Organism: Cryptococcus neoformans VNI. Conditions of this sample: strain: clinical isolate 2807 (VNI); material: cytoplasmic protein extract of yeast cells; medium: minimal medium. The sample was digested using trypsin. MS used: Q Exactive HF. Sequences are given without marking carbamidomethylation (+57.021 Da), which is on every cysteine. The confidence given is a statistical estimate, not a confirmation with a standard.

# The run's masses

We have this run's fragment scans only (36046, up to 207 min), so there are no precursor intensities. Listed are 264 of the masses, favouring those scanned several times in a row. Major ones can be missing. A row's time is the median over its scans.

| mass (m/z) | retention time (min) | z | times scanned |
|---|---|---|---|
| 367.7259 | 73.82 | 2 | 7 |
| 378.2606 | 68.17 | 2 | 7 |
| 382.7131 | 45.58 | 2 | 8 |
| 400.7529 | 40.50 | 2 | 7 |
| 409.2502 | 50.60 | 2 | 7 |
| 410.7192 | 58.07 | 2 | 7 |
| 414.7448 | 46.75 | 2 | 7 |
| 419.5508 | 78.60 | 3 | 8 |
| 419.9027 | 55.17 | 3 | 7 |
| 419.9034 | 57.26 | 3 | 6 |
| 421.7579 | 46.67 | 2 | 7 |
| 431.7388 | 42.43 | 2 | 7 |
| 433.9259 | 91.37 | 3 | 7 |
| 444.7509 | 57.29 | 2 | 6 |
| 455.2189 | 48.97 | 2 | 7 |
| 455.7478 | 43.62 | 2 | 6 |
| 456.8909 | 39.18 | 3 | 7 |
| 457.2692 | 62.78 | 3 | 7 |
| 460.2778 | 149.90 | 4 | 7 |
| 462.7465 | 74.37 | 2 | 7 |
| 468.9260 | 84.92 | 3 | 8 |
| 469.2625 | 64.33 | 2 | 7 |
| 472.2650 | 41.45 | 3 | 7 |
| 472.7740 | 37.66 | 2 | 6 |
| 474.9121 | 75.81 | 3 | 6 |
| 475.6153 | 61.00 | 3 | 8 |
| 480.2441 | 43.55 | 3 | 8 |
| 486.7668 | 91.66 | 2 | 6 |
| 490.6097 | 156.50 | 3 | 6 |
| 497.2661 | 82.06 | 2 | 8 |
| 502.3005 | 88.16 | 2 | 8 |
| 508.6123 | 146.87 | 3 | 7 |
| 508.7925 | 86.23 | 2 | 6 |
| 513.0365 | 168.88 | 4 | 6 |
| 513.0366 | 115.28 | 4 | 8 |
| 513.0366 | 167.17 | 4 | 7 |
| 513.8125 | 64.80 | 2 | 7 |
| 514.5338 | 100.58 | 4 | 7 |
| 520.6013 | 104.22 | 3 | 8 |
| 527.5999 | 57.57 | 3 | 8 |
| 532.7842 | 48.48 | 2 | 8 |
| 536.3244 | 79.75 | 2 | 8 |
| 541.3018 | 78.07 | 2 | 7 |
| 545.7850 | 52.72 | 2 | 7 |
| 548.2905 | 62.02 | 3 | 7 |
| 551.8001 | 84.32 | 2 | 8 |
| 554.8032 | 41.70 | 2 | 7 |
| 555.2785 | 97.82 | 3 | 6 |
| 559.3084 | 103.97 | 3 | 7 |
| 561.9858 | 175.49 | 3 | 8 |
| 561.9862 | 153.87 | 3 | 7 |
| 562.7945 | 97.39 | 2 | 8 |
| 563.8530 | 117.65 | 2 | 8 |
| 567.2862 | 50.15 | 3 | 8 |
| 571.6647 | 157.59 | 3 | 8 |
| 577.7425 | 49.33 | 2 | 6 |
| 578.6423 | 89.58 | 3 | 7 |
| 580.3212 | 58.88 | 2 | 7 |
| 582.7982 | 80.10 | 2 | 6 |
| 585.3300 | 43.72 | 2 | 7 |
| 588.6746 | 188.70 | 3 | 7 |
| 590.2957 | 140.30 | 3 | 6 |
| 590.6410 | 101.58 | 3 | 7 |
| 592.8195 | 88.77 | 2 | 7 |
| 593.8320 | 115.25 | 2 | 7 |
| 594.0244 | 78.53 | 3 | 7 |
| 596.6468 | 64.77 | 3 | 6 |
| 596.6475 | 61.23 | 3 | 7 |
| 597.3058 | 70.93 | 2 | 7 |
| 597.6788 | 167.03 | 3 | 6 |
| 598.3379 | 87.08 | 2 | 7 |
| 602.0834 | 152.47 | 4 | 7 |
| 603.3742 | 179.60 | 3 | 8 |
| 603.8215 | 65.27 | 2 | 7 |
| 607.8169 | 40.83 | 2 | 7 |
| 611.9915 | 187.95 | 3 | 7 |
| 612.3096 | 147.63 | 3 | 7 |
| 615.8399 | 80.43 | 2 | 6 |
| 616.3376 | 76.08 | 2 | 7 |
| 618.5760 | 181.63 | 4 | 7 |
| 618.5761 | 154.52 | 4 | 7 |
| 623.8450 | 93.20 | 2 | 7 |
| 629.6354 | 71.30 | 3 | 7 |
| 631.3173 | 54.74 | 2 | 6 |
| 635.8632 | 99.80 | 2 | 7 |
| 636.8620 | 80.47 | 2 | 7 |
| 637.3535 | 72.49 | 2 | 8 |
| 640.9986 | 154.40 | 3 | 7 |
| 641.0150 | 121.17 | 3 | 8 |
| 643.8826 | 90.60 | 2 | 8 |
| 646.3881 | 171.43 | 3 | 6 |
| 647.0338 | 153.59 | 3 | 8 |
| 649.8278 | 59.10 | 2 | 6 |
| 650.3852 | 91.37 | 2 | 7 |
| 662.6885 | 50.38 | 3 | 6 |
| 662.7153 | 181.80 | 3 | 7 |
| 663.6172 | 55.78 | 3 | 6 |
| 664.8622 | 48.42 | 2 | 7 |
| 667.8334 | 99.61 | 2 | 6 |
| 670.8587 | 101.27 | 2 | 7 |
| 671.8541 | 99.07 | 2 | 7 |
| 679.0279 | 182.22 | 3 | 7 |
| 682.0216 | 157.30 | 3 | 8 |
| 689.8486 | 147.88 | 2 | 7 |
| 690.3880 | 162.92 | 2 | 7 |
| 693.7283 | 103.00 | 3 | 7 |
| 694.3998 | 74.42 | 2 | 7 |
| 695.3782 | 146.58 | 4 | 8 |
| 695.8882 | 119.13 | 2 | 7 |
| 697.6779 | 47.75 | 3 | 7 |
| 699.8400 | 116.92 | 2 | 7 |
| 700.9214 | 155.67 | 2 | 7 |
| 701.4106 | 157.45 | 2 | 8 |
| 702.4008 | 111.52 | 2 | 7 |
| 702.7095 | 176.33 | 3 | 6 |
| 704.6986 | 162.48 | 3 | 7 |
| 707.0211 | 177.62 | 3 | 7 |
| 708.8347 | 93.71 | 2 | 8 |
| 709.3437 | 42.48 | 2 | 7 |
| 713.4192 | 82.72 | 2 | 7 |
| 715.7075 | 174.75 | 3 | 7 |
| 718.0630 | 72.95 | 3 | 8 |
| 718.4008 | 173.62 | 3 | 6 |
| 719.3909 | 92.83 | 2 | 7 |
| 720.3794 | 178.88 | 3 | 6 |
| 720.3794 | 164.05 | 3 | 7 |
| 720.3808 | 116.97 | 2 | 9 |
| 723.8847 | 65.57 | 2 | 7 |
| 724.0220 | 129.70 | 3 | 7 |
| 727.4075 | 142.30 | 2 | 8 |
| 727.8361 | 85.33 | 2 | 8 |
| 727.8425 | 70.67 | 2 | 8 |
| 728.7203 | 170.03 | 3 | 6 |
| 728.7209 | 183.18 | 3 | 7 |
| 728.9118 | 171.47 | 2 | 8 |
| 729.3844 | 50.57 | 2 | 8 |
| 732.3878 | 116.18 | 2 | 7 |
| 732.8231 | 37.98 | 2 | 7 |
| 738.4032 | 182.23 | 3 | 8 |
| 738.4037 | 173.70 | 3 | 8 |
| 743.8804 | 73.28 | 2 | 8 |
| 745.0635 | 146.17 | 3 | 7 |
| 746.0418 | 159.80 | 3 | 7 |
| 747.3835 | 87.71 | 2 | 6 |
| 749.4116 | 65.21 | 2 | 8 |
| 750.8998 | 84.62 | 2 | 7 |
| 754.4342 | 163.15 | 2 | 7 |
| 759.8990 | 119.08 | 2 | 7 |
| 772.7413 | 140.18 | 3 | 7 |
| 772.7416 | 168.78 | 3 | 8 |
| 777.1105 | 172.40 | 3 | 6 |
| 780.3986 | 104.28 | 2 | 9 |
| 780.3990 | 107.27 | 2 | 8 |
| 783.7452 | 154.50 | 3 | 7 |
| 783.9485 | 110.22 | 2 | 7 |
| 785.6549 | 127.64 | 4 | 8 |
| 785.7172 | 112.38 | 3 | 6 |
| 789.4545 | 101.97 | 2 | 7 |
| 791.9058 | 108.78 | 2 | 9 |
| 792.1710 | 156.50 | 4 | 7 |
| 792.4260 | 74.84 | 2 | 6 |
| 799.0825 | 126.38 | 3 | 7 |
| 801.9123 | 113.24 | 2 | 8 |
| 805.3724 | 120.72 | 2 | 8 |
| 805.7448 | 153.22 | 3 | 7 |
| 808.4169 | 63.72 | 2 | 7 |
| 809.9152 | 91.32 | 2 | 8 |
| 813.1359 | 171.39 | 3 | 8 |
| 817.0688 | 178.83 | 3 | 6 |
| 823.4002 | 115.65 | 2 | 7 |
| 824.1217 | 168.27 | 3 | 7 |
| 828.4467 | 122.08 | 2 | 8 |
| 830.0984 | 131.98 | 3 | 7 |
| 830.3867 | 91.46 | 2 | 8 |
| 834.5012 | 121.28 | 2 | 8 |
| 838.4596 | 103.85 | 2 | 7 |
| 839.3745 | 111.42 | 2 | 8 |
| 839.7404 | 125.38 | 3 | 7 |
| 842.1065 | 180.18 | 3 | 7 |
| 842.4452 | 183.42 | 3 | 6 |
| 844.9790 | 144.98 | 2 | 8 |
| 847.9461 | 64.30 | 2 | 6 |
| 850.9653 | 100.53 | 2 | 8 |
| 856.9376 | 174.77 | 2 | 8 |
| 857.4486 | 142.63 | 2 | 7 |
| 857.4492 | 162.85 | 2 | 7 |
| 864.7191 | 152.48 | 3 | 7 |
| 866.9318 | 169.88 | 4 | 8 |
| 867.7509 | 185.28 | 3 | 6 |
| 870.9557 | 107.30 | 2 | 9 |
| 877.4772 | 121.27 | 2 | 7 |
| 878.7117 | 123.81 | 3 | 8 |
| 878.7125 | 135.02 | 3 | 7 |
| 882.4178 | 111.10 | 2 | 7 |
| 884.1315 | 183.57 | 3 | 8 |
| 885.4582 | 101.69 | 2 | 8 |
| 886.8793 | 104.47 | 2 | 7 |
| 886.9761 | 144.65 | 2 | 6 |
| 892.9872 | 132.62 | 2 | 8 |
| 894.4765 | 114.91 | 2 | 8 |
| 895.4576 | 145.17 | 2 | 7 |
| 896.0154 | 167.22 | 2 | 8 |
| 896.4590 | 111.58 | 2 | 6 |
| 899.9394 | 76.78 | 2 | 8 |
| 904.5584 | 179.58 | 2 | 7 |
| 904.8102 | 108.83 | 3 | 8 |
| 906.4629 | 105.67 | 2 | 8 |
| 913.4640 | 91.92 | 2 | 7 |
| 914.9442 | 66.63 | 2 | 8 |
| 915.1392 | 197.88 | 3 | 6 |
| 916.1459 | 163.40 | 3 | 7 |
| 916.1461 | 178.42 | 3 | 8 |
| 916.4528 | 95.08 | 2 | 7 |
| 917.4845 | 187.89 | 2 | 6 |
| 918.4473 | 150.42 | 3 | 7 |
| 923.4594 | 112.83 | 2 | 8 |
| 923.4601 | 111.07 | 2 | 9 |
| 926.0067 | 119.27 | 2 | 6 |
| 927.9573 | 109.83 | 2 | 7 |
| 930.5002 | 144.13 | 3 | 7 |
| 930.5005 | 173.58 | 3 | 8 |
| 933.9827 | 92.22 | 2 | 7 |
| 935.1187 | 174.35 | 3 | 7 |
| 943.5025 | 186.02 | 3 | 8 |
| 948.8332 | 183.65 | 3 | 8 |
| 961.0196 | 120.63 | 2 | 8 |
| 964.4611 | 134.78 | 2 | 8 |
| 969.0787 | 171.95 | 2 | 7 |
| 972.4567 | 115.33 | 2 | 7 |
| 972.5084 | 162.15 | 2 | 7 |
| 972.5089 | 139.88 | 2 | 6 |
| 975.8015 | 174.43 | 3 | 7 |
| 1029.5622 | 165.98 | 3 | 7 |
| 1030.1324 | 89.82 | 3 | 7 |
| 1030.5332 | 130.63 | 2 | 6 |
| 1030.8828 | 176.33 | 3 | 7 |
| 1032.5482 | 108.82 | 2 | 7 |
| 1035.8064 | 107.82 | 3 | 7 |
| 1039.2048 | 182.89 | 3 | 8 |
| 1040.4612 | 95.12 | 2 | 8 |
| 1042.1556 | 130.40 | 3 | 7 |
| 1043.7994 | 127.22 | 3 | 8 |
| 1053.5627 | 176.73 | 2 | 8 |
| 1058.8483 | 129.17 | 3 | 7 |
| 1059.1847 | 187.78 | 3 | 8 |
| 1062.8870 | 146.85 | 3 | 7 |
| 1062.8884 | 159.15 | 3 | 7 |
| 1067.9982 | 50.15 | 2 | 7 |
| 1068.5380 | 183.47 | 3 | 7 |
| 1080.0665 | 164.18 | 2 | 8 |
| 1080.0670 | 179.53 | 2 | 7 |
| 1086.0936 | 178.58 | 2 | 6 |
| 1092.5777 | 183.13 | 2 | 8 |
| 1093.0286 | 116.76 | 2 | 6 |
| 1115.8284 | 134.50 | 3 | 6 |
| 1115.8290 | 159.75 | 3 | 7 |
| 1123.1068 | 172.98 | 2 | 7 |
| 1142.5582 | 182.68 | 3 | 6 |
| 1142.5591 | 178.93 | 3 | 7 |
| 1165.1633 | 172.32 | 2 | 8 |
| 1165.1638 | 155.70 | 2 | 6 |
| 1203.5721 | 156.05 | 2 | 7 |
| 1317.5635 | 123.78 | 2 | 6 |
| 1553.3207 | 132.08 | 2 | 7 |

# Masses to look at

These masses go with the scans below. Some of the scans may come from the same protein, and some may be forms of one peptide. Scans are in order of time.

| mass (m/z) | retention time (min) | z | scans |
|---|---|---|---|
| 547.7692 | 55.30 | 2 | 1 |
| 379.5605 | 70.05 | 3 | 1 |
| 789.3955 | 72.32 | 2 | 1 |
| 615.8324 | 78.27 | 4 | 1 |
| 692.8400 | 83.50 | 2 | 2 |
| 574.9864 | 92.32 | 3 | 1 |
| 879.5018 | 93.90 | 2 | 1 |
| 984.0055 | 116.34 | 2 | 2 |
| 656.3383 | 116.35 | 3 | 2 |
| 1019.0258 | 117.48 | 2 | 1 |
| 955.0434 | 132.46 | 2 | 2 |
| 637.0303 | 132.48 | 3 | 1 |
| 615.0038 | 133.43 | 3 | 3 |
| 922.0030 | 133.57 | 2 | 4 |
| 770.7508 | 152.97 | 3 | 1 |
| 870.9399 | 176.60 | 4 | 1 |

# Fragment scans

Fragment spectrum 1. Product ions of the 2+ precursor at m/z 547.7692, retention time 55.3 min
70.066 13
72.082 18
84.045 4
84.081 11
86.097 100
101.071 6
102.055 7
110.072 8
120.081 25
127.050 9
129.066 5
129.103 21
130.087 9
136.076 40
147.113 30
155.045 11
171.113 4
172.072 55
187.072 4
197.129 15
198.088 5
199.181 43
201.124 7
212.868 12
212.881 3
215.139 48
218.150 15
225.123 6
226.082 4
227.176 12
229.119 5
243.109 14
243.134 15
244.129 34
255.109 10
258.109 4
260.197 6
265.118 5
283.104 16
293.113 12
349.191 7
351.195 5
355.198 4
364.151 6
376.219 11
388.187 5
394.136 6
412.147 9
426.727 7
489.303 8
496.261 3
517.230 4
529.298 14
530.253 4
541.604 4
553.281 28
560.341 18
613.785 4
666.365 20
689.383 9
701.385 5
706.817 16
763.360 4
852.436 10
Peptide: GNAGEIGFMAK
Posterior probability: 0.99
From: Hydroxyethylthiazole kinase (CNAG_04230, J9VR92)
Fragment matches:
70.066 13 unassigned
72.082 18 unassigned
84.045 4 Imm-E-18
84.081 11 Imm-K-17
86.097 100 Imm-L/I
101.071 6 AG-28 internal
102.055 7 Imm-E
110.072 8 unassigned
120.081 25 Imm-F
127.050 9 unassigned
129.066 5 AG internal
129.103 21 y1-18
130.087 9 y1-17
136.076 40 unassigned
147.113 30 y1
155.045 11 b2-17
171.113 4 IG internal
172.072 55 b2
187.072 4 GE internal
197.129 15 unassigned
198.088 5 unassigned
199.181 43 unassigned
201.124 7 y2-17
212.868 12 unassigned
212.881 3 unassigned
215.139 48 EI-28 internal
218.150 15 y2
225.123 6 EI-18 internal
226.082 4 b3-17
227.176 12 unassigned
229.119 5 unassigned
243.109 14 b3
243.134 15 EI internal
244.129 34 unassigned
255.109 10 unassigned
258.109 4 AGE internal
260.197 6 unassigned
265.118 5 unassigned
283.104 16 b4-17
293.113 12 unassigned
349.191 7 y3
351.195 5 unassigned
355.198 4 unassigned
364.151 6 unassigned
376.219 11 unassigned
388.187 5 unassigned
394.136 6 unassigned
412.147 9 b5-17
426.727 7 unassigned
489.303 8 unassigned
496.261 3 y4
517.230 4 unassigned
529.298 14 unassigned
530.253 4 unassigned
541.604 4 unassigned
553.281 28 y5
560.341 18 unassigned
613.785 4 unassigned
666.365 20 y6
689.383 9 unassigned
701.385 5 unassigned
706.817 16 unassigned
763.360 4 unassigned
852.436 10 y8

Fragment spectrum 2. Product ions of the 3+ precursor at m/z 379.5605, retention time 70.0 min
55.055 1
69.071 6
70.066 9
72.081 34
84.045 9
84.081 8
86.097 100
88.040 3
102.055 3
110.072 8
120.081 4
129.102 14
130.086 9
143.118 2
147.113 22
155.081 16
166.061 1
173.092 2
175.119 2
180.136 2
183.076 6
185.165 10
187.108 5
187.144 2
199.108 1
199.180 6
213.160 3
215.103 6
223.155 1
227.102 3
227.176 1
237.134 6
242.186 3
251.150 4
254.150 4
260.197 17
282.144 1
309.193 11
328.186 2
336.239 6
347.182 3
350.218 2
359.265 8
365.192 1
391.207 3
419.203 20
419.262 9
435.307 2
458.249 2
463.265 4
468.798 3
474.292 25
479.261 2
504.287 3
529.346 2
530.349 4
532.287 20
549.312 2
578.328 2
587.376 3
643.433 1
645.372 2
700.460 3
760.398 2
Peptide: EAVHLIDVIK
Posterior probability: 0.99
From: Hydroxyethylthiazole kinase (CNAG_04230, J9VR92)
Fragment matches:
55.055 1 unassigned
69.071 6 unassigned
70.066 9 unassigned
72.081 34 Imm-V
84.045 9 Imm-E-18
84.081 8 Imm-K-17
86.097 100 Imm-L/I
88.040 3 Imm-D
102.055 3 a1
110.072 8 Imm-H
120.081 4 unassigned
129.102 14 y1-18
130.086 9 y1-17
143.118 2 unassigned
147.113 22 y1
155.081 16 unassigned
166.061 1 unassigned
173.092 2 a2
175.119 2 unassigned
180.136 2 y3^2
183.076 6 b2-18
185.165 10 VI-28 internal
187.108 5 DV-28 internal
187.144 2 unassigned
199.108 1 unassigned
199.180 6 LI-28 internal
213.160 3 VI internal
215.103 6 DV internal
223.155 1 HL-28 internal
227.102 3 unassigned
227.176 1 LI internal
237.134 6 VH internal
242.186 3 y2-18
251.150 4 HL internal
254.150 4 unassigned
260.197 17 y2
282.144 1 b3-18
309.193 11 unassigned
328.186 2 IDV internal
336.239 6 unassigned
347.182 3 unassigned
350.218 2 VHL internal
359.265 8 y3
365.192 1 unassigned
391.207 3 unassigned
419.203 20 b4-18
419.262 9 y7^2
435.307 2 unassigned
458.249 2 unassigned
463.265 4 unassigned
468.798 3 y8^2
474.292 25 y4
479.261 2 HLID internal
504.287 3 unassigned
529.346 2 unassigned
530.349 4 unassigned
532.287 20 b5-18
549.312 2 unassigned
578.328 2 unassigned
587.376 3 y5
643.433 1 unassigned
645.372 2 b6-18
700.460 3 y6
760.398 2 b7-18

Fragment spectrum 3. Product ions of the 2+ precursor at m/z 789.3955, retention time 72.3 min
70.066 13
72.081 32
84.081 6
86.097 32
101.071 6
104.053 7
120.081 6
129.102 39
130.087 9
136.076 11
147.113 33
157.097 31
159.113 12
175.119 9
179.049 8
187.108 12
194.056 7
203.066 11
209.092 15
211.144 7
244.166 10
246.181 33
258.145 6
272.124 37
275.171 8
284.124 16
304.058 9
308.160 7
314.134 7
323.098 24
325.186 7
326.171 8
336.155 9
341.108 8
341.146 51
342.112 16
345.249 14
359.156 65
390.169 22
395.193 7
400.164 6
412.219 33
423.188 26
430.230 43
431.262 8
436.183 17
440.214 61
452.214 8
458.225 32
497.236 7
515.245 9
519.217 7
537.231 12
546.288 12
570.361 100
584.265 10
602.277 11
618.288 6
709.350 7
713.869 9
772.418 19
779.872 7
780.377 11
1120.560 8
Peptide: GVDSVGSGFSDPGAVVK
Posterior probability: 0.99
From: Hydroxyethylthiazole kinase (CNAG_04230, J9VR92)
Fragment matches:
70.066 13 Imm-P
72.081 32 Imm-V
84.081 6 Imm-K-17
86.097 32 unassigned
101.071 6 unassigned
104.053 7 unassigned
120.081 6 Imm-F
129.102 39 a2
130.087 9 y1-17
136.076 11 unassigned
147.113 33 y1
157.097 31 b2
159.113 12 SV-28 internal
175.119 9 unassigned
179.049 8 unassigned
187.108 12 SV internal
194.056 7 unassigned
203.066 11 DS internal
209.092 15 unassigned
211.144 7 unassigned
244.166 10 unassigned
246.181 33 y2
258.145 6 unassigned
272.124 37 b3
275.171 8 unassigned
284.124 16 unassigned
304.058 9 unassigned
308.160 7 unassigned
314.134 7 unassigned
323.098 24 unassigned
325.186 7 PGAV internal
326.171 8 unassigned
336.155 9 unassigned
341.108 8 unassigned
341.146 51 b4-18
342.112 16 unassigned
345.249 14 y3
359.156 65 b4
390.169 22 unassigned
395.193 7 unassigned
400.164 6 unassigned
412.219 33 unassigned
423.188 26 unassigned
430.230 43 a5
431.262 8 unassigned
436.183 17 unassigned
440.214 61 b5-18
452.214 8 unassigned
458.225 32 b5
497.236 7 b6-18
515.245 9 b6
519.217 7 unassigned
537.231 12 unassigned
546.288 12 unassigned
570.361 100 y6
584.265 10 b7-18
602.277 11 b7
618.288 6 unassigned
709.350 7 unassigned
713.869 9 unassigned
772.418 19 y8
779.872 7 unassigned
780.377 11 unassigned
1120.560 8 y12

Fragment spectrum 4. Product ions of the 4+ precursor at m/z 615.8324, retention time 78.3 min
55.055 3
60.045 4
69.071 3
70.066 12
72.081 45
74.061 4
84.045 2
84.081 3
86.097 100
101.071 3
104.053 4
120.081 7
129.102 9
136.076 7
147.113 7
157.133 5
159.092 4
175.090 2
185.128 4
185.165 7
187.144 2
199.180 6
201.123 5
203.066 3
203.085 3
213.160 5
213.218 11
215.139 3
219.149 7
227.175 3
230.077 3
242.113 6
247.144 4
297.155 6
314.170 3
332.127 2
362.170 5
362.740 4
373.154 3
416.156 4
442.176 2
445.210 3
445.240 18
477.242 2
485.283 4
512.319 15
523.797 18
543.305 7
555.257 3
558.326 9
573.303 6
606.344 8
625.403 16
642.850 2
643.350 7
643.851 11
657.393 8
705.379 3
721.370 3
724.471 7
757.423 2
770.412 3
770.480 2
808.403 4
Peptide: KQAAIIVLTGEHDYISDGSTTLK
Posterior probability: 0.90
From: Hydroxyethylthiazole kinase (CNAG_04230, J9VR92)
Fragment matches:
55.055 3 unassigned
60.045 4 Imm-S
69.071 3 unassigned
70.066 12 unassigned
72.081 45 Imm-V
74.061 4 y1^2
84.045 2 Imm-E-18
84.081 3 Imm-K-17
86.097 100 Imm-L/I
101.071 3 Imm-Q
104.053 4 unassigned
120.081 7 b2-18^2
129.102 9 y1-18
136.076 7 Imm-Y
147.113 7 y1
157.133 5 AI-28 internal
159.092 4 unassigned
175.090 2 unassigned
185.128 4 AI internal
185.165 7 IV-28 internal
187.144 2 LT-28 internal
199.180 6 II-28 internal
201.123 5 IS internal
203.066 3 SD internal
203.085 3 unassigned
213.160 5 IV internal
213.218 11 unassigned
215.139 3 LT internal
219.149 7 unassigned
227.175 3 II internal
230.077 3 unassigned
242.113 6 unassigned
247.144 4 unassigned
297.155 6 unassigned
314.170 3 unassigned
332.127 2 unassigned
362.170 5 unassigned
362.740 4 b7^2
373.154 3 unassigned
416.156 4 HDY internal
442.176 2 unassigned
445.210 3 unassigned
445.240 18 unassigned
477.242 2 unassigned
485.283 4 unassigned
512.319 15 b5
523.797 18 unassigned
543.305 7 unassigned
555.257 3 unassigned
558.326 9 unassigned
573.303 6 unassigned
606.344 8 y6
625.403 16 b6
642.850 2 unassigned
643.350 7 unassigned
643.851 11 unassigned
657.393 8 unassigned
705.379 3 unassigned
721.370 3 y7
724.471 7 b7
757.423 2 unassigned
770.412 3 b14^2
770.480 2 unassigned
808.403 4 y8

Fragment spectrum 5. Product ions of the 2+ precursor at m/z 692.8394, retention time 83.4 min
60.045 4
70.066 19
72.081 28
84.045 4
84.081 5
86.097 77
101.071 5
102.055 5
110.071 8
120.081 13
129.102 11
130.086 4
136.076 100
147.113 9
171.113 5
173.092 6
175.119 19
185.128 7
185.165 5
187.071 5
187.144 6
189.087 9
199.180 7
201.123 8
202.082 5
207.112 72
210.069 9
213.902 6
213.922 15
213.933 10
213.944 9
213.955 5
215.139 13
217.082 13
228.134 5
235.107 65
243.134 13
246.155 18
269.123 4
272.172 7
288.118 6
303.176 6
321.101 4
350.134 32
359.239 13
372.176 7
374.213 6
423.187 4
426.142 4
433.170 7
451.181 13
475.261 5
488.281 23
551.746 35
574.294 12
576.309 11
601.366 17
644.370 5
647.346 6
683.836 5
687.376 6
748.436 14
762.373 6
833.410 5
Peptide: YADTGEFIEIAR
Posterior probability: 0.99
From: Hydroxyethylthiazole kinase (CNAG_04230, J9VR92)
Fragment matches:
60.045 4 unassigned
70.066 19 unassigned
72.081 28 unassigned
84.045 4 Imm-E-18
84.081 5 unassigned
86.097 77 Imm-L/I
101.071 5 unassigned
102.055 5 Imm-E
110.071 8 unassigned
120.081 13 Imm-F
129.102 11 unassigned
130.086 4 unassigned
136.076 100 Imm-Y
147.113 9 unassigned
171.113 5 unassigned
173.092 6 unassigned
175.119 19 y1
185.128 7 IA internal
185.165 5 unassigned
187.071 5 AD internal
187.144 6 unassigned
189.087 9 DT-28 internal
199.180 7 unassigned
201.123 8 unassigned
202.082 5 unassigned
207.112 72 a2
210.069 9 unassigned
213.902 6 unassigned
213.922 15 unassigned
213.933 10 unassigned
213.944 9 unassigned
213.955 5 unassigned
215.139 13 IE-28 internal
217.082 13 DT internal
228.134 5 unassigned
235.107 65 b2
243.134 13 IE internal
246.155 18 y2
269.123 4 unassigned
272.172 7 unassigned
288.118 6 ADT internal
303.176 6 unassigned
321.101 4 unassigned
350.134 32 b3
359.239 13 y3
372.176 7 unassigned
374.213 6 unassigned
423.187 4 a4
426.142 4 unassigned
433.170 7 b4-18
451.181 13 b4
475.261 5 unassigned
488.281 23 y4
551.746 35 unassigned
574.294 12 unassigned
576.309 11 unassigned
601.366 17 y5
644.370 5 unassigned
647.346 6 unassigned
683.836 5 precursor-18^2
687.376 6 unassigned
748.436 14 y6
762.373 6 unassigned
833.410 5 unassigned

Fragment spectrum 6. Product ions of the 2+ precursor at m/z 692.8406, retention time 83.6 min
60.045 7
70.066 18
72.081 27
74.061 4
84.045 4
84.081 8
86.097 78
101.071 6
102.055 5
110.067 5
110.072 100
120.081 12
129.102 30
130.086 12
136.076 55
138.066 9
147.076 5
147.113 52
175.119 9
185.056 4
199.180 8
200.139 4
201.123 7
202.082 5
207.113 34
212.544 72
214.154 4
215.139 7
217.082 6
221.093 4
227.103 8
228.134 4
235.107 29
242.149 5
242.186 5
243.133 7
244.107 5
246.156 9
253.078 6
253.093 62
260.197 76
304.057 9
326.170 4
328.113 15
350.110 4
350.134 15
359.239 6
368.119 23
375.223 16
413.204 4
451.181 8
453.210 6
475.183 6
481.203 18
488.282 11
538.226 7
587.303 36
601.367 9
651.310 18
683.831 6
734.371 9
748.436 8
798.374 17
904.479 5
Same precursor as scan 5 and at about the same time. Shared peaks include scan 5's b3, b4, y1, y2, y3, y4, y5 and y6.
Peptide: YADTGEFIEIAR
Posterior probability: 0.99
From: Hydroxyethylthiazole kinase (CNAG_04230, J9VR92)
Fragment matches:
60.045 7 unassigned
70.066 18 unassigned
72.081 27 unassigned
74.061 4 Imm-T
84.045 4 Imm-E-18
84.081 8 unassigned
86.097 78 Imm-L/I
101.071 6 unassigned
102.055 5 Imm-E
110.067 5 unassigned
110.072 100 unassigned
120.081 12 Imm-F
129.102 30 unassigned
130.086 12 unassigned
136.076 55 Imm-Y
138.066 9 unassigned
147.076 5 unassigned
147.113 52 unassigned
175.119 9 y1
185.056 4 unassigned
199.180 8 unassigned
200.139 4 unassigned
201.123 7 unassigned
202.082 5 unassigned
207.113 34 a2
212.544 72 unassigned
214.154 4 unassigned
215.139 7 unassigned
217.082 6 unassigned
221.093 4 unassigned
227.103 8 unassigned
228.134 4 unassigned
235.107 29 b2
242.149 5 unassigned
242.186 5 unassigned
243.133 7 unassigned
244.107 5 unassigned
246.156 9 y2
253.078 6 unassigned
253.093 62 unassigned
260.197 76 unassigned
304.057 9 unassigned
326.170 4 unassigned
328.113 15 unassigned
350.110 4 unassigned
350.134 15 b3
359.239 6 y3
368.119 23 unassigned
375.223 16 unassigned
413.204 4 unassigned
451.181 8 b4
453.210 6 unassigned
475.183 6 unassigned
481.203 18 unassigned
488.282 11 y4
538.226 7 unassigned
587.303 36 unassigned
601.367 9 y5
651.310 18 unassigned
683.831 6 precursor-18^2
734.371 9 unassigned
748.436 8 y6
798.374 17 unassigned
904.479 5 unassigned

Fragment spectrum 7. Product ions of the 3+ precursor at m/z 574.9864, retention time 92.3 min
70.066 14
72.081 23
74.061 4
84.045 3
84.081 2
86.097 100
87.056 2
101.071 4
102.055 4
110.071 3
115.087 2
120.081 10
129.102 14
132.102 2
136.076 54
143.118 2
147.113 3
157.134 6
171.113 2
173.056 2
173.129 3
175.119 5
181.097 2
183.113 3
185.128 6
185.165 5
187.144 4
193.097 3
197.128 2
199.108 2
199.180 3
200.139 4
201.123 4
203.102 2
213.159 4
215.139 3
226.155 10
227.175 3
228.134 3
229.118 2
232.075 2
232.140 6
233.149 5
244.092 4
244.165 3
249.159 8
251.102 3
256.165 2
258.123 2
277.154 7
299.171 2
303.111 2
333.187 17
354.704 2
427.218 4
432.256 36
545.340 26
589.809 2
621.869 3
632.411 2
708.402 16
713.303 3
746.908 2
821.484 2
Peptide: PKPTLDYSLYLVTGR
Posterior probability: 0.99
From: Hydroxyethylthiazole kinase (CNAG_04230, J9VR92)
Fragment matches:
70.066 14 Imm-P
72.081 23 Imm-V
74.061 4 Imm-T
84.045 3 unassigned
84.081 2 Imm-K-17
86.097 100 Imm-L/I
87.056 2 unassigned
101.071 4 unassigned
102.055 4 unassigned
110.071 3 unassigned
115.087 2 unassigned
120.081 10 unassigned
129.102 14 unassigned
132.102 2 unassigned
136.076 54 Imm-Y
143.118 2 unassigned
147.113 3 unassigned
157.134 6 unassigned
171.113 2 PT-28 internal
173.056 2 unassigned
173.129 3 SL-28 internal
175.119 5 y1
181.097 2 PT-18 internal
183.113 3 SL-18 internal
185.128 6 unassigned
185.165 5 LV-28 internal
187.144 4 TL-28 internal
193.097 3 unassigned
197.128 2 TL-18 internal
199.108 2 PT internal
199.180 3 unassigned
200.139 4 unassigned
201.123 4 SL internal
203.102 2 unassigned
213.159 4 LV internal
215.139 3 TL internal
226.155 10 b2
227.175 3 unassigned
228.134 3 unassigned
229.118 2 LD internal
232.075 2 unassigned
232.140 6 y2
233.149 5 unassigned
244.092 4 unassigned
244.165 3 unassigned
249.159 8 LY-28 internal
251.102 3 YS internal
256.165 2 unassigned
258.123 2 unassigned
277.154 7 LY internal
299.171 2 unassigned
303.111 2 unassigned
333.187 17 y3
354.704 2 y6^2
427.218 4 PTLD internal
432.256 36 y4
545.340 26 y5
589.809 2 b10^2
621.869 3 unassigned
632.411 2 unassigned
708.402 16 y6
713.303 3 unassigned
746.908 2 unassigned
821.484 2 y7

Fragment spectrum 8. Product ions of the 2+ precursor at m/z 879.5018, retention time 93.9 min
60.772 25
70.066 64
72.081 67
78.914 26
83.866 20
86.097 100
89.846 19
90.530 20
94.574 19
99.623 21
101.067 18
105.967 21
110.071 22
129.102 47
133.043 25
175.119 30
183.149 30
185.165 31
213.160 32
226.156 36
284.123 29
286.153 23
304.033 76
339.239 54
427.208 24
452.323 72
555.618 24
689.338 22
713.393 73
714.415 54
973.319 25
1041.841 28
Peptide: KPIIFDPVAIGATPYR
Posterior probability: 0.90
From: Hydroxyethylthiazole kinase (CNAG_04230, J9VR92)
Fragment matches:
60.772 25 unassigned
70.066 64 Imm-P
72.081 67 Imm-V
78.914 26 unassigned
83.866 20 unassigned
86.097 100 Imm-L/I
89.846 19 unassigned
90.530 20 unassigned
94.574 19 unassigned
99.623 21 unassigned
101.067 18 unassigned
105.967 21 unassigned
110.071 22 unassigned
129.102 47 unassigned
133.043 25 unassigned
175.119 30 y1
183.149 30 unassigned
185.165 31 unassigned
213.160 32 unassigned
226.156 36 b2
284.123 29 unassigned
286.153 23 unassigned
304.033 76 unassigned
339.239 54 b3
427.208 24 unassigned
452.323 72 b4
555.618 24 unassigned
689.338 22 unassigned
713.393 73 unassigned
714.415 54 b6
973.319 25 unassigned
1041.841 28 unassigned

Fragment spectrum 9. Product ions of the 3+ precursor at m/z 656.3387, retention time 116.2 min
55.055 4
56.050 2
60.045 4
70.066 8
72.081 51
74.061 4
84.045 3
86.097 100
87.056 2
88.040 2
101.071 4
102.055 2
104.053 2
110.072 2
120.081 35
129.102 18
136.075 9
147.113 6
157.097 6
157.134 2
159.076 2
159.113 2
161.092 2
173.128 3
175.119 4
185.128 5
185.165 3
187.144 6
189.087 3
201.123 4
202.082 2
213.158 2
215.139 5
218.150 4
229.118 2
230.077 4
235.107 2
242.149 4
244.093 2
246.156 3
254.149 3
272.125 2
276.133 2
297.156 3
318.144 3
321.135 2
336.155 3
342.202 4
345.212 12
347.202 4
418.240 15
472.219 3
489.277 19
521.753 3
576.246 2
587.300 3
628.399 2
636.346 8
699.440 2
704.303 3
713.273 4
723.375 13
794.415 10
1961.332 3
Peptide: ITGSGCQLGSVIASFAATAR
Posterior probability: 0.99
From: Hydroxyethylthiazole kinase (CNAG_04230, J9VR92)
Fragment matches:
55.055 4 unassigned
56.050 2 unassigned
60.045 4 Imm-S
70.066 8 unassigned
72.081 51 Imm-V
74.061 4 Imm-T
84.045 3 Imm-Q-17
86.097 100 Imm-L/I
87.056 2 unassigned
88.040 2 unassigned
101.071 4 Imm-Q
102.055 2 unassigned
104.053 2 unassigned
110.072 2 unassigned
120.081 35 Imm-F
129.102 18 unassigned
136.075 9 unassigned
147.113 6 unassigned
157.097 6 unassigned
157.134 2 IA-28 internal
159.076 2 TG internal
159.113 2 unassigned
161.092 2 unassigned
173.128 3 unassigned
175.119 4 y1
185.128 5 IA internal
185.165 3 VI-28 internal
187.144 6 a2
189.087 3 unassigned
201.123 4 unassigned
202.082 2 GSG internal
213.158 2 VI internal
215.139 5 b2
218.150 4 unassigned
229.118 2 unassigned
230.077 4 unassigned
235.107 2 SF internal
242.149 4 QL internal
244.093 2 unassigned
246.156 3 y2
254.149 3 b3-18
272.125 2 unassigned
276.133 2 unassigned
297.156 3 unassigned
318.144 3 unassigned
321.135 2 unassigned
336.155 3 unassigned
342.202 4 unassigned
345.212 12 unassigned
347.202 4 y3
418.240 15 y4
472.219 3 unassigned
489.277 19 y5
521.753 3 unassigned
576.246 2 b6
587.300 3 unassigned
628.399 2 unassigned
636.346 8 y6
699.440 2 unassigned
704.303 3 b7
713.273 4 unassigned
723.375 13 y7
794.415 10 y8
1961.332 3 unassigned

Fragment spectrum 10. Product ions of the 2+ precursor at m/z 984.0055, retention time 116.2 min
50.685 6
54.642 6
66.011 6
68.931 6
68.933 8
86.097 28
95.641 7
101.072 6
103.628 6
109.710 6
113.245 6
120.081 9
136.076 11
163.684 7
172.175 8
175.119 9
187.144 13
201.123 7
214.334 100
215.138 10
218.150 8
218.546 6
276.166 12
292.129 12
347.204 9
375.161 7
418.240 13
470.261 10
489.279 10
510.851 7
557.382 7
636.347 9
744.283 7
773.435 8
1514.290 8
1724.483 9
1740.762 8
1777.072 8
Same neutral mass as scan 9, at another charge and at about the same time. Recurring here: that scan's b2, y1, y3, y4, y5 and y6.
Peptide: ITGSGCQLGSVIASFAATAR
Posterior probability: 0.90
From: Hydroxyethylthiazole kinase (CNAG_04230, J9VR92)
Fragment matches:
50.685 6 unassigned
54.642 6 unassigned
66.011 6 unassigned
68.931 6 unassigned
68.933 8 unassigned
86.097 28 Imm-L/I
95.641 7 unassigned
101.072 6 Imm-Q
103.628 6 unassigned
109.710 6 unassigned
113.245 6 unassigned
120.081 9 Imm-F
136.076 11 unassigned
163.684 7 unassigned
172.175 8 unassigned
175.119 9 y1
187.144 13 a2
201.123 7 unassigned
214.334 100 unassigned
215.138 10 b2
218.150 8 unassigned
218.546 6 unassigned
276.166 12 unassigned
292.129 12 unassigned
347.204 9 y3
375.161 7 unassigned
418.240 13 y4
470.261 10 unassigned
489.279 10 y5
510.851 7 unassigned
557.382 7 unassigned
636.347 9 y6
744.283 7 unassigned
773.435 8 unassigned
1514.290 8 unassigned
1724.483 9 unassigned
1740.762 8 unassigned
1777.072 8 unassigned

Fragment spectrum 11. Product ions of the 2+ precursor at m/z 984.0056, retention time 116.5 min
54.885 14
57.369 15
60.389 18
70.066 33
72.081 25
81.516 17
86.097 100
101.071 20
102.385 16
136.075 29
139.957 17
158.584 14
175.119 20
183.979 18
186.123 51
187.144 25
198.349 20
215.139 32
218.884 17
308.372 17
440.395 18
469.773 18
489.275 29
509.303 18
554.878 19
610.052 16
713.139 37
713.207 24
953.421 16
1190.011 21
The same precursor as scan 10 and at about the same time. The peaks in common include scan 10's b2, y1 and y5.
Peptide: ITGSGCQLGSVIASFAATAR
Posterior probability: 0.60
From: Hydroxyethylthiazole kinase (CNAG_04230, J9VR92), if the peptide is right
Fragment matches:
54.885 14 unassigned
57.369 15 unassigned
60.389 18 unassigned
70.066 33 unassigned
72.081 25 Imm-V
81.516 17 unassigned
86.097 100 Imm-L/I
101.071 20 Imm-Q
102.385 16 unassigned
136.075 29 unassigned
139.957 17 unassigned
158.584 14 unassigned
175.119 20 y1
183.979 18 unassigned
186.123 51 unassigned
187.144 25 a2
198.349 20 unassigned
215.139 32 b2
218.884 17 unassigned
308.372 17 unassigned
440.395 18 unassigned
469.773 18 unassigned
489.275 29 y5
509.303 18 unassigned
554.878 19 unassigned
610.052 16 unassigned
713.139 37 unassigned
713.207 24 unassigned
953.421 16 unassigned
1190.011 21 unassigned

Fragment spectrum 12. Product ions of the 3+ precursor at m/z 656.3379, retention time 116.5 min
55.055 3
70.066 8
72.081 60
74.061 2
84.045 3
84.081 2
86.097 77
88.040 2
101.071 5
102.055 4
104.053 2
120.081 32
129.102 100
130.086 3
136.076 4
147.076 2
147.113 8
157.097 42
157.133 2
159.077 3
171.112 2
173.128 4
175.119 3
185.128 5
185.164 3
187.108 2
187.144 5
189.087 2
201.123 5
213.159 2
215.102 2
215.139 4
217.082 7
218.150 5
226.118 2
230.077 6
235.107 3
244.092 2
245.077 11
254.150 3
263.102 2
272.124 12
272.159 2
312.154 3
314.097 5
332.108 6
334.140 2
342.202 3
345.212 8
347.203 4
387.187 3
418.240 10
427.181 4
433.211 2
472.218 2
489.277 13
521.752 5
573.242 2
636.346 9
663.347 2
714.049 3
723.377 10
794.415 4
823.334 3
Same precursor as scan 9 and at about the same time. The peaks in common include that scan's b2, y1, y3, y4, y5, y6, y7 and y8.
Peptide: ITGSGCQLGSVIASFAATAR
Posterior probability: 0.90
From: Hydroxyethylthiazole kinase (CNAG_04230, J9VR92)
Fragment matches:
55.055 3 unassigned
70.066 8 unassigned
72.081 60 Imm-V
74.061 2 Imm-T
84.045 3 Imm-Q-17
84.081 2 unassigned
86.097 77 Imm-L/I
88.040 2 unassigned
101.071 5 Imm-Q
102.055 4 unassigned
104.053 2 unassigned
120.081 32 Imm-F
129.102 100 unassigned
130.086 3 unassigned
136.076 4 unassigned
147.076 2 unassigned
147.113 8 unassigned
157.097 42 unassigned
157.133 2 IA-28 internal
159.077 3 TG internal
171.112 2 LG internal
173.128 4 unassigned
175.119 3 y1
185.128 5 IA internal
185.164 3 VI-28 internal
187.108 2 SV internal
187.144 5 a2
189.087 2 unassigned
201.123 5 unassigned
213.159 2 VI internal
215.102 2 unassigned
215.139 4 b2
217.082 7 unassigned
218.150 5 unassigned
226.118 2 unassigned
230.077 6 unassigned
235.107 3 SF internal
244.092 2 unassigned
245.077 11 unassigned
254.150 3 b3-18
263.102 2 unassigned
272.124 12 unassigned
272.159 2 b3
312.154 3 unassigned
314.097 5 unassigned
332.108 6 unassigned
334.140 2 unassigned
342.202 3 unassigned
345.212 8 unassigned
347.203 4 y3
387.187 3 unassigned
418.240 10 y4
427.181 4 unassigned
433.211 2 unassigned
472.218 2 unassigned
489.277 13 y5
521.752 5 unassigned
573.242 2 unassigned
636.346 9 y6
663.347 2 unassigned
714.049 3 unassigned
723.377 10 y7
794.415 4 y8
823.334 3 unassigned

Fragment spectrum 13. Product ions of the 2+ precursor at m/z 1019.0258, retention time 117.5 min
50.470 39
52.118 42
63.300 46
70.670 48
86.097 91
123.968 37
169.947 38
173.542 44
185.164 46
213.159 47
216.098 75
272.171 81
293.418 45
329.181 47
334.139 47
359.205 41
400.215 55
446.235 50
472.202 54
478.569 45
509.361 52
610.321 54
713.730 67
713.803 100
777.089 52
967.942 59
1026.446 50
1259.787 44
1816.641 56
Peptide: SQLANLEAVYGANLFSSPR
Posterior probability: 0.90
From: Hydroxyethylthiazole kinase (CNAG_04230, J9VR92)
Fragment matches:
50.470 39 unassigned
52.118 42 unassigned
63.300 46 unassigned
70.670 48 unassigned
86.097 91 Imm-L/I
123.968 37 unassigned
169.947 38 unassigned
173.542 44 unassigned
185.164 46 unassigned
213.159 47 unassigned
216.098 75 b2
272.171 81 y2
293.418 45 unassigned
329.181 47 b3
334.139 47 unassigned
359.205 41 y3
400.215 55 b4
446.235 50 y4
472.202 54 unassigned
478.569 45 unassigned
509.361 52 unassigned
610.321 54 b6-17
713.730 67 unassigned
713.803 100 unassigned
777.089 52 unassigned
967.942 59 unassigned
1026.446 50 unassigned
1259.787 44 unassigned
1816.641 56 unassigned

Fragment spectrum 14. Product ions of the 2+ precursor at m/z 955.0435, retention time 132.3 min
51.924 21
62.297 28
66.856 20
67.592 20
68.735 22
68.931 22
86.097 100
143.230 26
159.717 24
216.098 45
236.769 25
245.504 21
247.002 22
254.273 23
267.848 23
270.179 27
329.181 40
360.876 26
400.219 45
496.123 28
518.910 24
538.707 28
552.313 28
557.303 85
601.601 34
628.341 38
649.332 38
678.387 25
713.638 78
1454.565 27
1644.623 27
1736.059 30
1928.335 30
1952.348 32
Peptide: NTLAGIAIISDIVASPTPR
Posterior probability: 0.90
From: Hydroxyethylthiazole kinase (CNAG_04230, J9VR92)
Fragment matches:
51.924 21 unassigned
62.297 28 unassigned
66.856 20 unassigned
67.592 20 unassigned
68.735 22 unassigned
68.931 22 unassigned
86.097 100 Imm-L/I
143.230 26 unassigned
159.717 24 unassigned
216.098 45 b2
236.769 25 unassigned
245.504 21 unassigned
247.002 22 unassigned
254.273 23 unassigned
267.848 23 unassigned
270.179 27 unassigned
329.181 40 b3
360.876 26 unassigned
400.219 45 b4
496.123 28 unassigned
518.910 24 unassigned
538.707 28 unassigned
552.313 28 b6-18
557.303 85 y5
601.601 34 unassigned
628.341 38 y6
649.332 38 unassigned
678.387 25 unassigned
713.638 78 unassigned
1454.565 27 unassigned
1644.623 27 unassigned
1736.059 30 unassigned
1928.335 30 unassigned
1952.348 32 unassigned

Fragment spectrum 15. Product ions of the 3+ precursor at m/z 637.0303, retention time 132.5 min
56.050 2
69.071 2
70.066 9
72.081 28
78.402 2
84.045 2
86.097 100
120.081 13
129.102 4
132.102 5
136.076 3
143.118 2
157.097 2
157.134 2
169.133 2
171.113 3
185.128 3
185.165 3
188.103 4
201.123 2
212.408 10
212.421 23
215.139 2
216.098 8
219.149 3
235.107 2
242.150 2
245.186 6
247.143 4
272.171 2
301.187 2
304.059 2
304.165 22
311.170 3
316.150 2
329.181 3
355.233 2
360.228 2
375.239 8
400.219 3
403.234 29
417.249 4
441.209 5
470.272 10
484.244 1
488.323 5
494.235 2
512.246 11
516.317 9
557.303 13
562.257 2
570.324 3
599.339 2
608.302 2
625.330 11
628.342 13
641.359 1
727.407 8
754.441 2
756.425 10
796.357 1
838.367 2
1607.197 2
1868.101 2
Same neutral mass as scan 14, in a different charge state and at about the same time. The peaks in common include scan 14's b2, b3, b4, y5 and y6.
Peptide: NTLAGIAIISDIVASPTPR
Posterior probability: 0.99
From: Hydroxyethylthiazole kinase (CNAG_04230, J9VR92)
Fragment matches:
56.050 2 unassigned
69.071 2 unassigned
70.066 9 Imm-P
72.081 28 Imm-V
78.402 2 unassigned
84.045 2 unassigned
86.097 100 Imm-L/I
120.081 13 unassigned
129.102 4 unassigned
132.102 5 unassigned
136.076 3 unassigned
143.118 2 GI-28 internal
157.097 2 unassigned
157.134 2 LA-28 internal
169.133 2 unassigned
171.113 3 GI internal
185.128 3 LA internal
185.165 3 unassigned
188.103 4 a2
201.123 2 IS internal
212.408 10 unassigned
212.421 23 unassigned
215.139 2 TL internal
216.098 8 b2
219.149 3 unassigned
235.107 2 unassigned
242.150 2 LAG internal
245.186 6 unassigned
247.143 4 unassigned
272.171 2 y2
301.187 2 a3
304.059 2 unassigned
304.165 22 unassigned
311.170 3 b3-18
316.150 2 ISD internal
329.181 3 b3
355.233 2 LAGI internal
360.228 2 unassigned
375.239 8 unassigned
400.219 3 b4
403.234 29 unassigned
417.249 4 unassigned
441.209 5 unassigned
470.272 10 y4
484.244 1 unassigned
488.323 5 unassigned
494.235 2 unassigned
512.246 11 unassigned
516.317 9 unassigned
557.303 13 y5
562.257 2 unassigned
570.324 3 b6
599.339 2 unassigned
608.302 2 unassigned
625.330 11 unassigned
628.342 13 y6
641.359 1 b7
727.407 8 y7
754.441 2 b8
756.425 10 unassigned
796.357 1 unassigned
838.367 2 unassigned
1607.197 2 unassigned
1868.101 2 unassigned

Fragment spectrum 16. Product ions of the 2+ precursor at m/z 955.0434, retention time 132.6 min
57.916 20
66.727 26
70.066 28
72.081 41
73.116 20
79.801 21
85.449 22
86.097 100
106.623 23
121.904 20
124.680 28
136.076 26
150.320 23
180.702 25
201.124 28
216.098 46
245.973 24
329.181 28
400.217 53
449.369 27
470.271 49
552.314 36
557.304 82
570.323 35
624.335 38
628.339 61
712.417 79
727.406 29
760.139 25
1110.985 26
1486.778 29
The same precursor as scan 14 and at about the same time. Shared peaks include scan 14's b2, b3, b4, y5 and y6.
Peptide: NTLAGIAIISDIVASPTPR
Posterior probability: 0.90
From: Hydroxyethylthiazole kinase (CNAG_04230, J9VR92)
Fragment matches:
57.916 20 unassigned
66.727 26 unassigned
70.066 28 Imm-P
72.081 41 Imm-V
73.116 20 unassigned
79.801 21 unassigned
85.449 22 unassigned
86.097 100 Imm-L/I
106.623 23 unassigned
121.904 20 unassigned
124.680 28 unassigned
136.076 26 unassigned
150.320 23 unassigned
180.702 25 unassigned
201.124 28 IS internal
216.098 46 b2
245.973 24 unassigned
329.181 28 b3
400.217 53 b4
449.369 27 unassigned
470.271 49 y4
552.314 36 b6-18
557.304 82 y5
570.323 35 b6
624.335 38 b7-17
628.339 61 y6
712.417 79 unassigned
727.406 29 y7
760.139 25 unassigned
1110.985 26 unassigned
1486.778 29 unassigned

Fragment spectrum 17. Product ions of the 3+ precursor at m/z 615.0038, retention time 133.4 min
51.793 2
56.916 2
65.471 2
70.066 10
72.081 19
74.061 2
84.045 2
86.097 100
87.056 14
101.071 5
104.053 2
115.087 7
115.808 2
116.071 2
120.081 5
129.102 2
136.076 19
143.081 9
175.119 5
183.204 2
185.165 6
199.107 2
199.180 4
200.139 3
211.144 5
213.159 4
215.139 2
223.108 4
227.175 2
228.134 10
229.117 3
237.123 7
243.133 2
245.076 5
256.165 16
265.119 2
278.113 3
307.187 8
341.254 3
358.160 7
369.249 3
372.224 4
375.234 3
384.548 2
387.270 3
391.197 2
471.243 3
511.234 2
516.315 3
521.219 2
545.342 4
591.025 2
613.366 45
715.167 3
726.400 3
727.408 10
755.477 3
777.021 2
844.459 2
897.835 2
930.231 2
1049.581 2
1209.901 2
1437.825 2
Peptide: AALIDELYNLNPEVLR
Posterior probability: 0.99
From: Hydroxyethylthiazole kinase (CNAG_04230, J9VR92)
Fragment matches:
51.793 2 unassigned
56.916 2 unassigned
65.471 2 unassigned
70.066 10 Imm-P
72.081 19 Imm-V
74.061 2 unassigned
84.045 2 Imm-E-18
86.097 100 Imm-L/I
87.056 14 Imm-N
101.071 5 unassigned
104.053 2 unassigned
115.087 7 a2
115.808 2 unassigned
116.071 2 unassigned
120.081 5 unassigned
129.102 2 unassigned
136.076 19 Imm-Y
143.081 9 b2
175.119 5 y1
183.204 2 unassigned
185.165 6 VL-28 internal
199.107 2 unassigned
199.180 4 LI-28 internal
200.139 3 NL-28 internal
211.144 5 unassigned
213.159 4 VL internal
215.139 2 EL-28 internal
223.108 4 unassigned
227.175 2 LI internal
228.134 10 NL internal
229.117 3 ID internal
237.123 7 unassigned
243.133 2 EL internal
245.076 5 DE internal
256.165 16 b3
265.119 2 unassigned
278.113 3 YN internal
307.187 8 y5^2
341.254 3 a4
358.160 7 IDE internal
369.249 3 b4
372.224 4 unassigned
375.234 3 unassigned
384.548 2 unassigned
387.270 3 y3
391.197 2 LYN internal
471.243 3 LIDE internal
511.234 2 unassigned
516.315 3 y4
521.219 2 unassigned
545.342 4 unassigned
591.025 2 unassigned
613.366 45 y5
715.167 3 unassigned
726.400 3 b7
727.408 10 y6
755.477 3 unassigned
777.021 2 unassigned
844.459 2 unassigned
897.835 2 unassigned
930.231 2 unassigned
1049.581 2 unassigned
1209.901 2 unassigned
1437.825 2 unassigned

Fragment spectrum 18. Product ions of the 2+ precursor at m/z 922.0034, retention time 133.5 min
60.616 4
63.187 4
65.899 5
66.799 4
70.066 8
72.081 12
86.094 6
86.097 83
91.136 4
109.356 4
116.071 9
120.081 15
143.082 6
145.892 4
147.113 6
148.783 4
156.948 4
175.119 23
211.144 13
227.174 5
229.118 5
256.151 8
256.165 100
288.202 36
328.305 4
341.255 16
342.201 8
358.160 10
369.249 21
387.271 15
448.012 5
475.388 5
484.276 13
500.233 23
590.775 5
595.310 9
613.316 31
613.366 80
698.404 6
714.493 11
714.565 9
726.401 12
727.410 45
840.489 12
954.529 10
Same neutral mass as scan 17, at another charge and at about the same time. Shared peaks include that scan's b2, b3, b4, b7, y1, y3, y5 and y6.
Peptide: AALIDELYNLNPEVLR
Posterior probability: 0.99
From: Hydroxyethylthiazole kinase (CNAG_04230, J9VR92)
Fragment matches:
60.616 4 unassigned
63.187 4 unassigned
65.899 5 unassigned
66.799 4 unassigned
70.066 8 Imm-P
72.081 12 Imm-V
86.094 6 unassigned
86.097 83 Imm-L/I
91.136 4 unassigned
109.356 4 unassigned
116.071 9 unassigned
120.081 15 unassigned
143.082 6 b2
145.892 4 unassigned
147.113 6 unassigned
148.783 4 unassigned
156.948 4 unassigned
175.119 23 y1
211.144 13 unassigned
227.174 5 LI internal
229.118 5 ID internal
256.151 8 unassigned
256.165 100 b3
288.202 36 y2
328.305 4 unassigned
341.255 16 a4
342.201 8 LID internal
358.160 10 IDE internal
369.249 21 b4
387.271 15 y3
448.012 5 unassigned
475.388 5 unassigned
484.276 13 b5
500.233 23 unassigned
590.775 5 unassigned
595.310 9 b6-18
613.316 31 b6
613.366 80 y5
698.404 6 a7
714.493 11 unassigned
714.565 9 unassigned
726.401 12 b7
727.410 45 y6
840.489 12 y7
954.529 10 y8

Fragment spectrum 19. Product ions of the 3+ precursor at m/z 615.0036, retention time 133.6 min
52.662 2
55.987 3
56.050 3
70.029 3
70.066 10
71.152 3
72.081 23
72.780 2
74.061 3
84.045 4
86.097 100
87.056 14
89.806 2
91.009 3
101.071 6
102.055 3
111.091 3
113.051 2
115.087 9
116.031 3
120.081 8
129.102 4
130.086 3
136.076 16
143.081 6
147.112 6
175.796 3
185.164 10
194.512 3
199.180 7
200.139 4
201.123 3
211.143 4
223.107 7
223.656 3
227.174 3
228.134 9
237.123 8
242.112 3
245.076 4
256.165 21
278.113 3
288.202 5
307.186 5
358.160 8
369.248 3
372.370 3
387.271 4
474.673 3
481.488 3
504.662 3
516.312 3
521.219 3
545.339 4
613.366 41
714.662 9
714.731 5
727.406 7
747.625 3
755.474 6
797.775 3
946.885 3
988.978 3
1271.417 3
Same precursor as scan 17 and at about the same time. Shared peaks include that scan's b2, b3, b4, y3, y4, y5, y5^2 and y6.
Peptide: AALIDELYNLNPEVLR
Posterior probability: 0.99
From: Hydroxyethylthiazole kinase (CNAG_04230, J9VR92)
Fragment matches:
52.662 2 unassigned
55.987 3 unassigned
56.050 3 unassigned
70.029 3 unassigned
70.066 10 Imm-P
71.152 3 unassigned
72.081 23 Imm-V
72.780 2 unassigned
74.061 3 unassigned
84.045 4 Imm-E-18
86.097 100 Imm-L/I
87.056 14 Imm-N
89.806 2 unassigned
91.009 3 unassigned
101.071 6 unassigned
102.055 3 Imm-E
111.091 3 unassigned
113.051 2 unassigned
115.087 9 a2
116.031 3 unassigned
120.081 8 unassigned
129.102 4 unassigned
130.086 3 unassigned
136.076 16 Imm-Y
143.081 6 b2
147.112 6 unassigned
175.796 3 unassigned
185.164 10 unassigned
194.512 3 unassigned
199.180 7 LI-28 internal
200.139 4 NL-28 internal
201.123 3 unassigned
211.143 4 unassigned
223.107 7 unassigned
223.656 3 unassigned
227.174 3 LI internal
228.134 9 NL internal
237.123 8 unassigned
242.112 3 unassigned
245.076 4 DE internal
256.165 21 b3
278.113 3 YN internal
288.202 5 y2
307.186 5 y5^2
358.160 8 IDE internal
369.248 3 b4
372.370 3 unassigned
387.271 4 y3
474.673 3 unassigned
481.488 3 unassigned
504.662 3 unassigned
516.312 3 y4
521.219 3 DELY internal
545.339 4 unassigned
613.366 41 y5
714.662 9 unassigned
714.731 5 unassigned
727.406 7 y6
747.625 3 unassigned
755.474 6 unassigned
797.775 3 unassigned
946.885 3 unassigned
988.978 3 unassigned
1271.417 3 unassigned

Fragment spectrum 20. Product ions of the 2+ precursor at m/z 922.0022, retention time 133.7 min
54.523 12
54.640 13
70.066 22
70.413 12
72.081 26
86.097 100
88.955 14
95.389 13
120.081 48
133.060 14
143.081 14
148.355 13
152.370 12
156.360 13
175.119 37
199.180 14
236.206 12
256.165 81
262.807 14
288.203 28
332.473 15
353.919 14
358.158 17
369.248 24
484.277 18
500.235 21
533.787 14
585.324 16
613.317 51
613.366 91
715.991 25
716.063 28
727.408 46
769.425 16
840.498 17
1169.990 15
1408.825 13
Same neutral mass as scan 17, at another charge and at about the same time. Recurring here: that scan's b2, b3, b4, y1, y5 and y6.
Peptide: AALIDELYNLNPEVLR
Posterior probability: 0.99
From: Hydroxyethylthiazole kinase (CNAG_04230, J9VR92)
Fragment matches:
54.523 12 unassigned
54.640 13 unassigned
70.066 22 Imm-P
70.413 12 unassigned
72.081 26 Imm-V
86.097 100 Imm-L/I
88.955 14 unassigned
95.389 13 unassigned
120.081 48 unassigned
133.060 14 unassigned
143.081 14 b2
148.355 13 unassigned
152.370 12 unassigned
156.360 13 unassigned
175.119 37 y1
199.180 14 unassigned
236.206 12 unassigned
256.165 81 b3
262.807 14 unassigned
288.203 28 y2
332.473 15 unassigned
353.919 14 unassigned
358.158 17 IDE internal
369.248 24 b4
484.277 18 b5
500.235 21 unassigned
533.787 14 unassigned
585.324 16 a6
613.317 51 b6
613.366 91 y5
715.991 25 unassigned
716.063 28 unassigned
727.408 46 y6
769.425 16 unassigned
840.498 17 y7
1169.990 15 unassigned
1408.825 13 unassigned

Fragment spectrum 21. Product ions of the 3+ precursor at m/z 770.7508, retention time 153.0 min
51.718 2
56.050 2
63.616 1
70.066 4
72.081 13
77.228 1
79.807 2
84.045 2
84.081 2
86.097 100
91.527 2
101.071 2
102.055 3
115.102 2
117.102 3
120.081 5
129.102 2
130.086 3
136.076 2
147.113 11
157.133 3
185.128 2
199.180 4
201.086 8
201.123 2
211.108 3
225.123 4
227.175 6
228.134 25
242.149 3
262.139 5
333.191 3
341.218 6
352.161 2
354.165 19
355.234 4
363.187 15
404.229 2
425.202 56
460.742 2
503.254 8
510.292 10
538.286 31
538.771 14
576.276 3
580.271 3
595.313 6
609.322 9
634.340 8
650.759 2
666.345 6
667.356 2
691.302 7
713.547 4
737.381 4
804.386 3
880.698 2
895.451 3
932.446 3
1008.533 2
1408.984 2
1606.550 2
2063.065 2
Peptide: DVHDLSPAIGALLINFGTITDK
Posterior probability: 0.99
From: Hydroxyethylthiazole kinase (CNAG_04230, J9VR92)
Fragment matches:
51.718 2 unassigned
56.050 2 unassigned
63.616 1 unassigned
70.066 4 Imm-P
72.081 13 Imm-V
77.228 1 unassigned
79.807 2 unassigned
84.045 2 unassigned
84.081 2 Imm-K-17
86.097 100 Imm-L/I
91.527 2 unassigned
101.071 2 unassigned
102.055 3 unassigned
115.102 2 unassigned
117.102 3 unassigned
120.081 5 Imm-F
129.102 2 y1-18
130.086 3 y1-17
136.076 2 unassigned
147.113 11 y1
157.133 3 AI-28 internal
185.128 2 AI internal
199.180 4 LL-28 internal
201.086 8 unassigned
201.123 2 LS internal
211.108 3 unassigned
225.123 4 unassigned
227.175 6 LL internal
228.134 25 IN internal
242.149 3 AIG internal
262.139 5 y2
333.191 3 unassigned
341.218 6 LIN internal
352.161 2 b3
354.165 19 unassigned
355.234 4 IGAL internal
363.187 15 y3
404.229 2 unassigned
425.202 56 unassigned
460.742 2 unassigned
503.254 8 b10^2
510.292 10 unassigned
538.286 31 unassigned
538.771 14 b11^2
576.276 3 unassigned
580.271 3 b5
595.313 6 b12^2
609.322 9 unassigned
634.340 8 y6
650.759 2 unassigned
666.345 6 unassigned
667.356 2 unassigned
691.302 7 unassigned
713.547 4 unassigned
737.381 4 unassigned
804.386 3 unassigned
880.698 2 unassigned
895.451 3 y8
932.446 3 unassigned
1008.533 2 y9
1408.984 2 unassigned
1606.550 2 unassigned
2063.065 2 unassigned

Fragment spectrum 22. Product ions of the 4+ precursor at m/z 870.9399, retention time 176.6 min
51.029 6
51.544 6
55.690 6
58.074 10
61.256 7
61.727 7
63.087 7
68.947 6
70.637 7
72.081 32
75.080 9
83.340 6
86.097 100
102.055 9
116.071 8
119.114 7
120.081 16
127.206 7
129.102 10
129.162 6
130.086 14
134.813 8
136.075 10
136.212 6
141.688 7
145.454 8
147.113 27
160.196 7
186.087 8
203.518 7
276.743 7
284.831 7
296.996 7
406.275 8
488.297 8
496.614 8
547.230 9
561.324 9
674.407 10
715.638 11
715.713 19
Peptide: not identified

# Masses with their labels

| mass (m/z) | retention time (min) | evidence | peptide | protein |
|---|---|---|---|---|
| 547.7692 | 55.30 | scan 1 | GNAGEIGFMAK | Hydroxyethylthiazole kinase (J9VR92) |
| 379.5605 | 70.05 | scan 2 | EAVHLIDVIK | Hydroxyethylthiazole kinase (J9VR92) |
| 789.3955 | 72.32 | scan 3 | GVDSVGSGFSDPGAVVK | Hydroxyethylthiazole kinase (J9VR92) |
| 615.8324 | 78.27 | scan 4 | KQAAIIVLTGEHDYISDGSTTLK | Hydroxyethylthiazole kinase (J9VR92) |
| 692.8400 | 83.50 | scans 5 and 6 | YADTGEFIEIAR | Hydroxyethylthiazole kinase (J9VR92) |
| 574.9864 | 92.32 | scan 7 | PKPTLDYSLYLVTGR | Hydroxyethylthiazole kinase (J9VR92) |
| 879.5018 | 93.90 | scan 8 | KPIIFDPVAIGATPYR | Hydroxyethylthiazole kinase (J9VR92) |
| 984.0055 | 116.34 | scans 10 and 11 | ITGSGCQLGSVIASFAATAR | Hydroxyethylthiazole kinase (J9VR92) |
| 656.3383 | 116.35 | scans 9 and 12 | ITGSGCQLGSVIASFAATAR | Hydroxyethylthiazole kinase (J9VR92) |
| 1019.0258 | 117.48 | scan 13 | SQLANLEAVYGANLFSSPR | Hydroxyethylthiazole kinase (J9VR92) |
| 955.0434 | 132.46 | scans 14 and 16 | NTLAGIAIISDIVASPTPR | Hydroxyethylthiazole kinase (J9VR92) |
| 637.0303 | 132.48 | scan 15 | NTLAGIAIISDIVASPTPR | Hydroxyethylthiazole kinase (J9VR92) |
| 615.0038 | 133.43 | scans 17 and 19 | AALIDELYNLNPEVLR | Hydroxyethylthiazole kinase (J9VR92) |
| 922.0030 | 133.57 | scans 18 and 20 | AALIDELYNLNPEVLR | Hydroxyethylthiazole kinase (J9VR92) |
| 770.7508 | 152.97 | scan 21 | DVHDLSPAIGALLINFGTITDK | Hydroxyethylthiazole kinase (J9VR92) |
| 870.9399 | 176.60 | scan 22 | unknown | - |

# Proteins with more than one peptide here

- Scans 1, 2, 3, 4, 5, 6, 7, 8, 9, 10, 12, 13, 14, 15, 16, 17, 18, 19, 20 and 21: 12 peptides of Hydroxyethylthiazole kinase (CNAG_04230, J9VR92). These scans cover residues 2-16, 46-57, 193-211, 229-247, 255-264, 301-322, 337-352, 370-380, 388-404, 409-431, 442-461 and 514-529 of its 537 residues. Scan 11 may belong here too.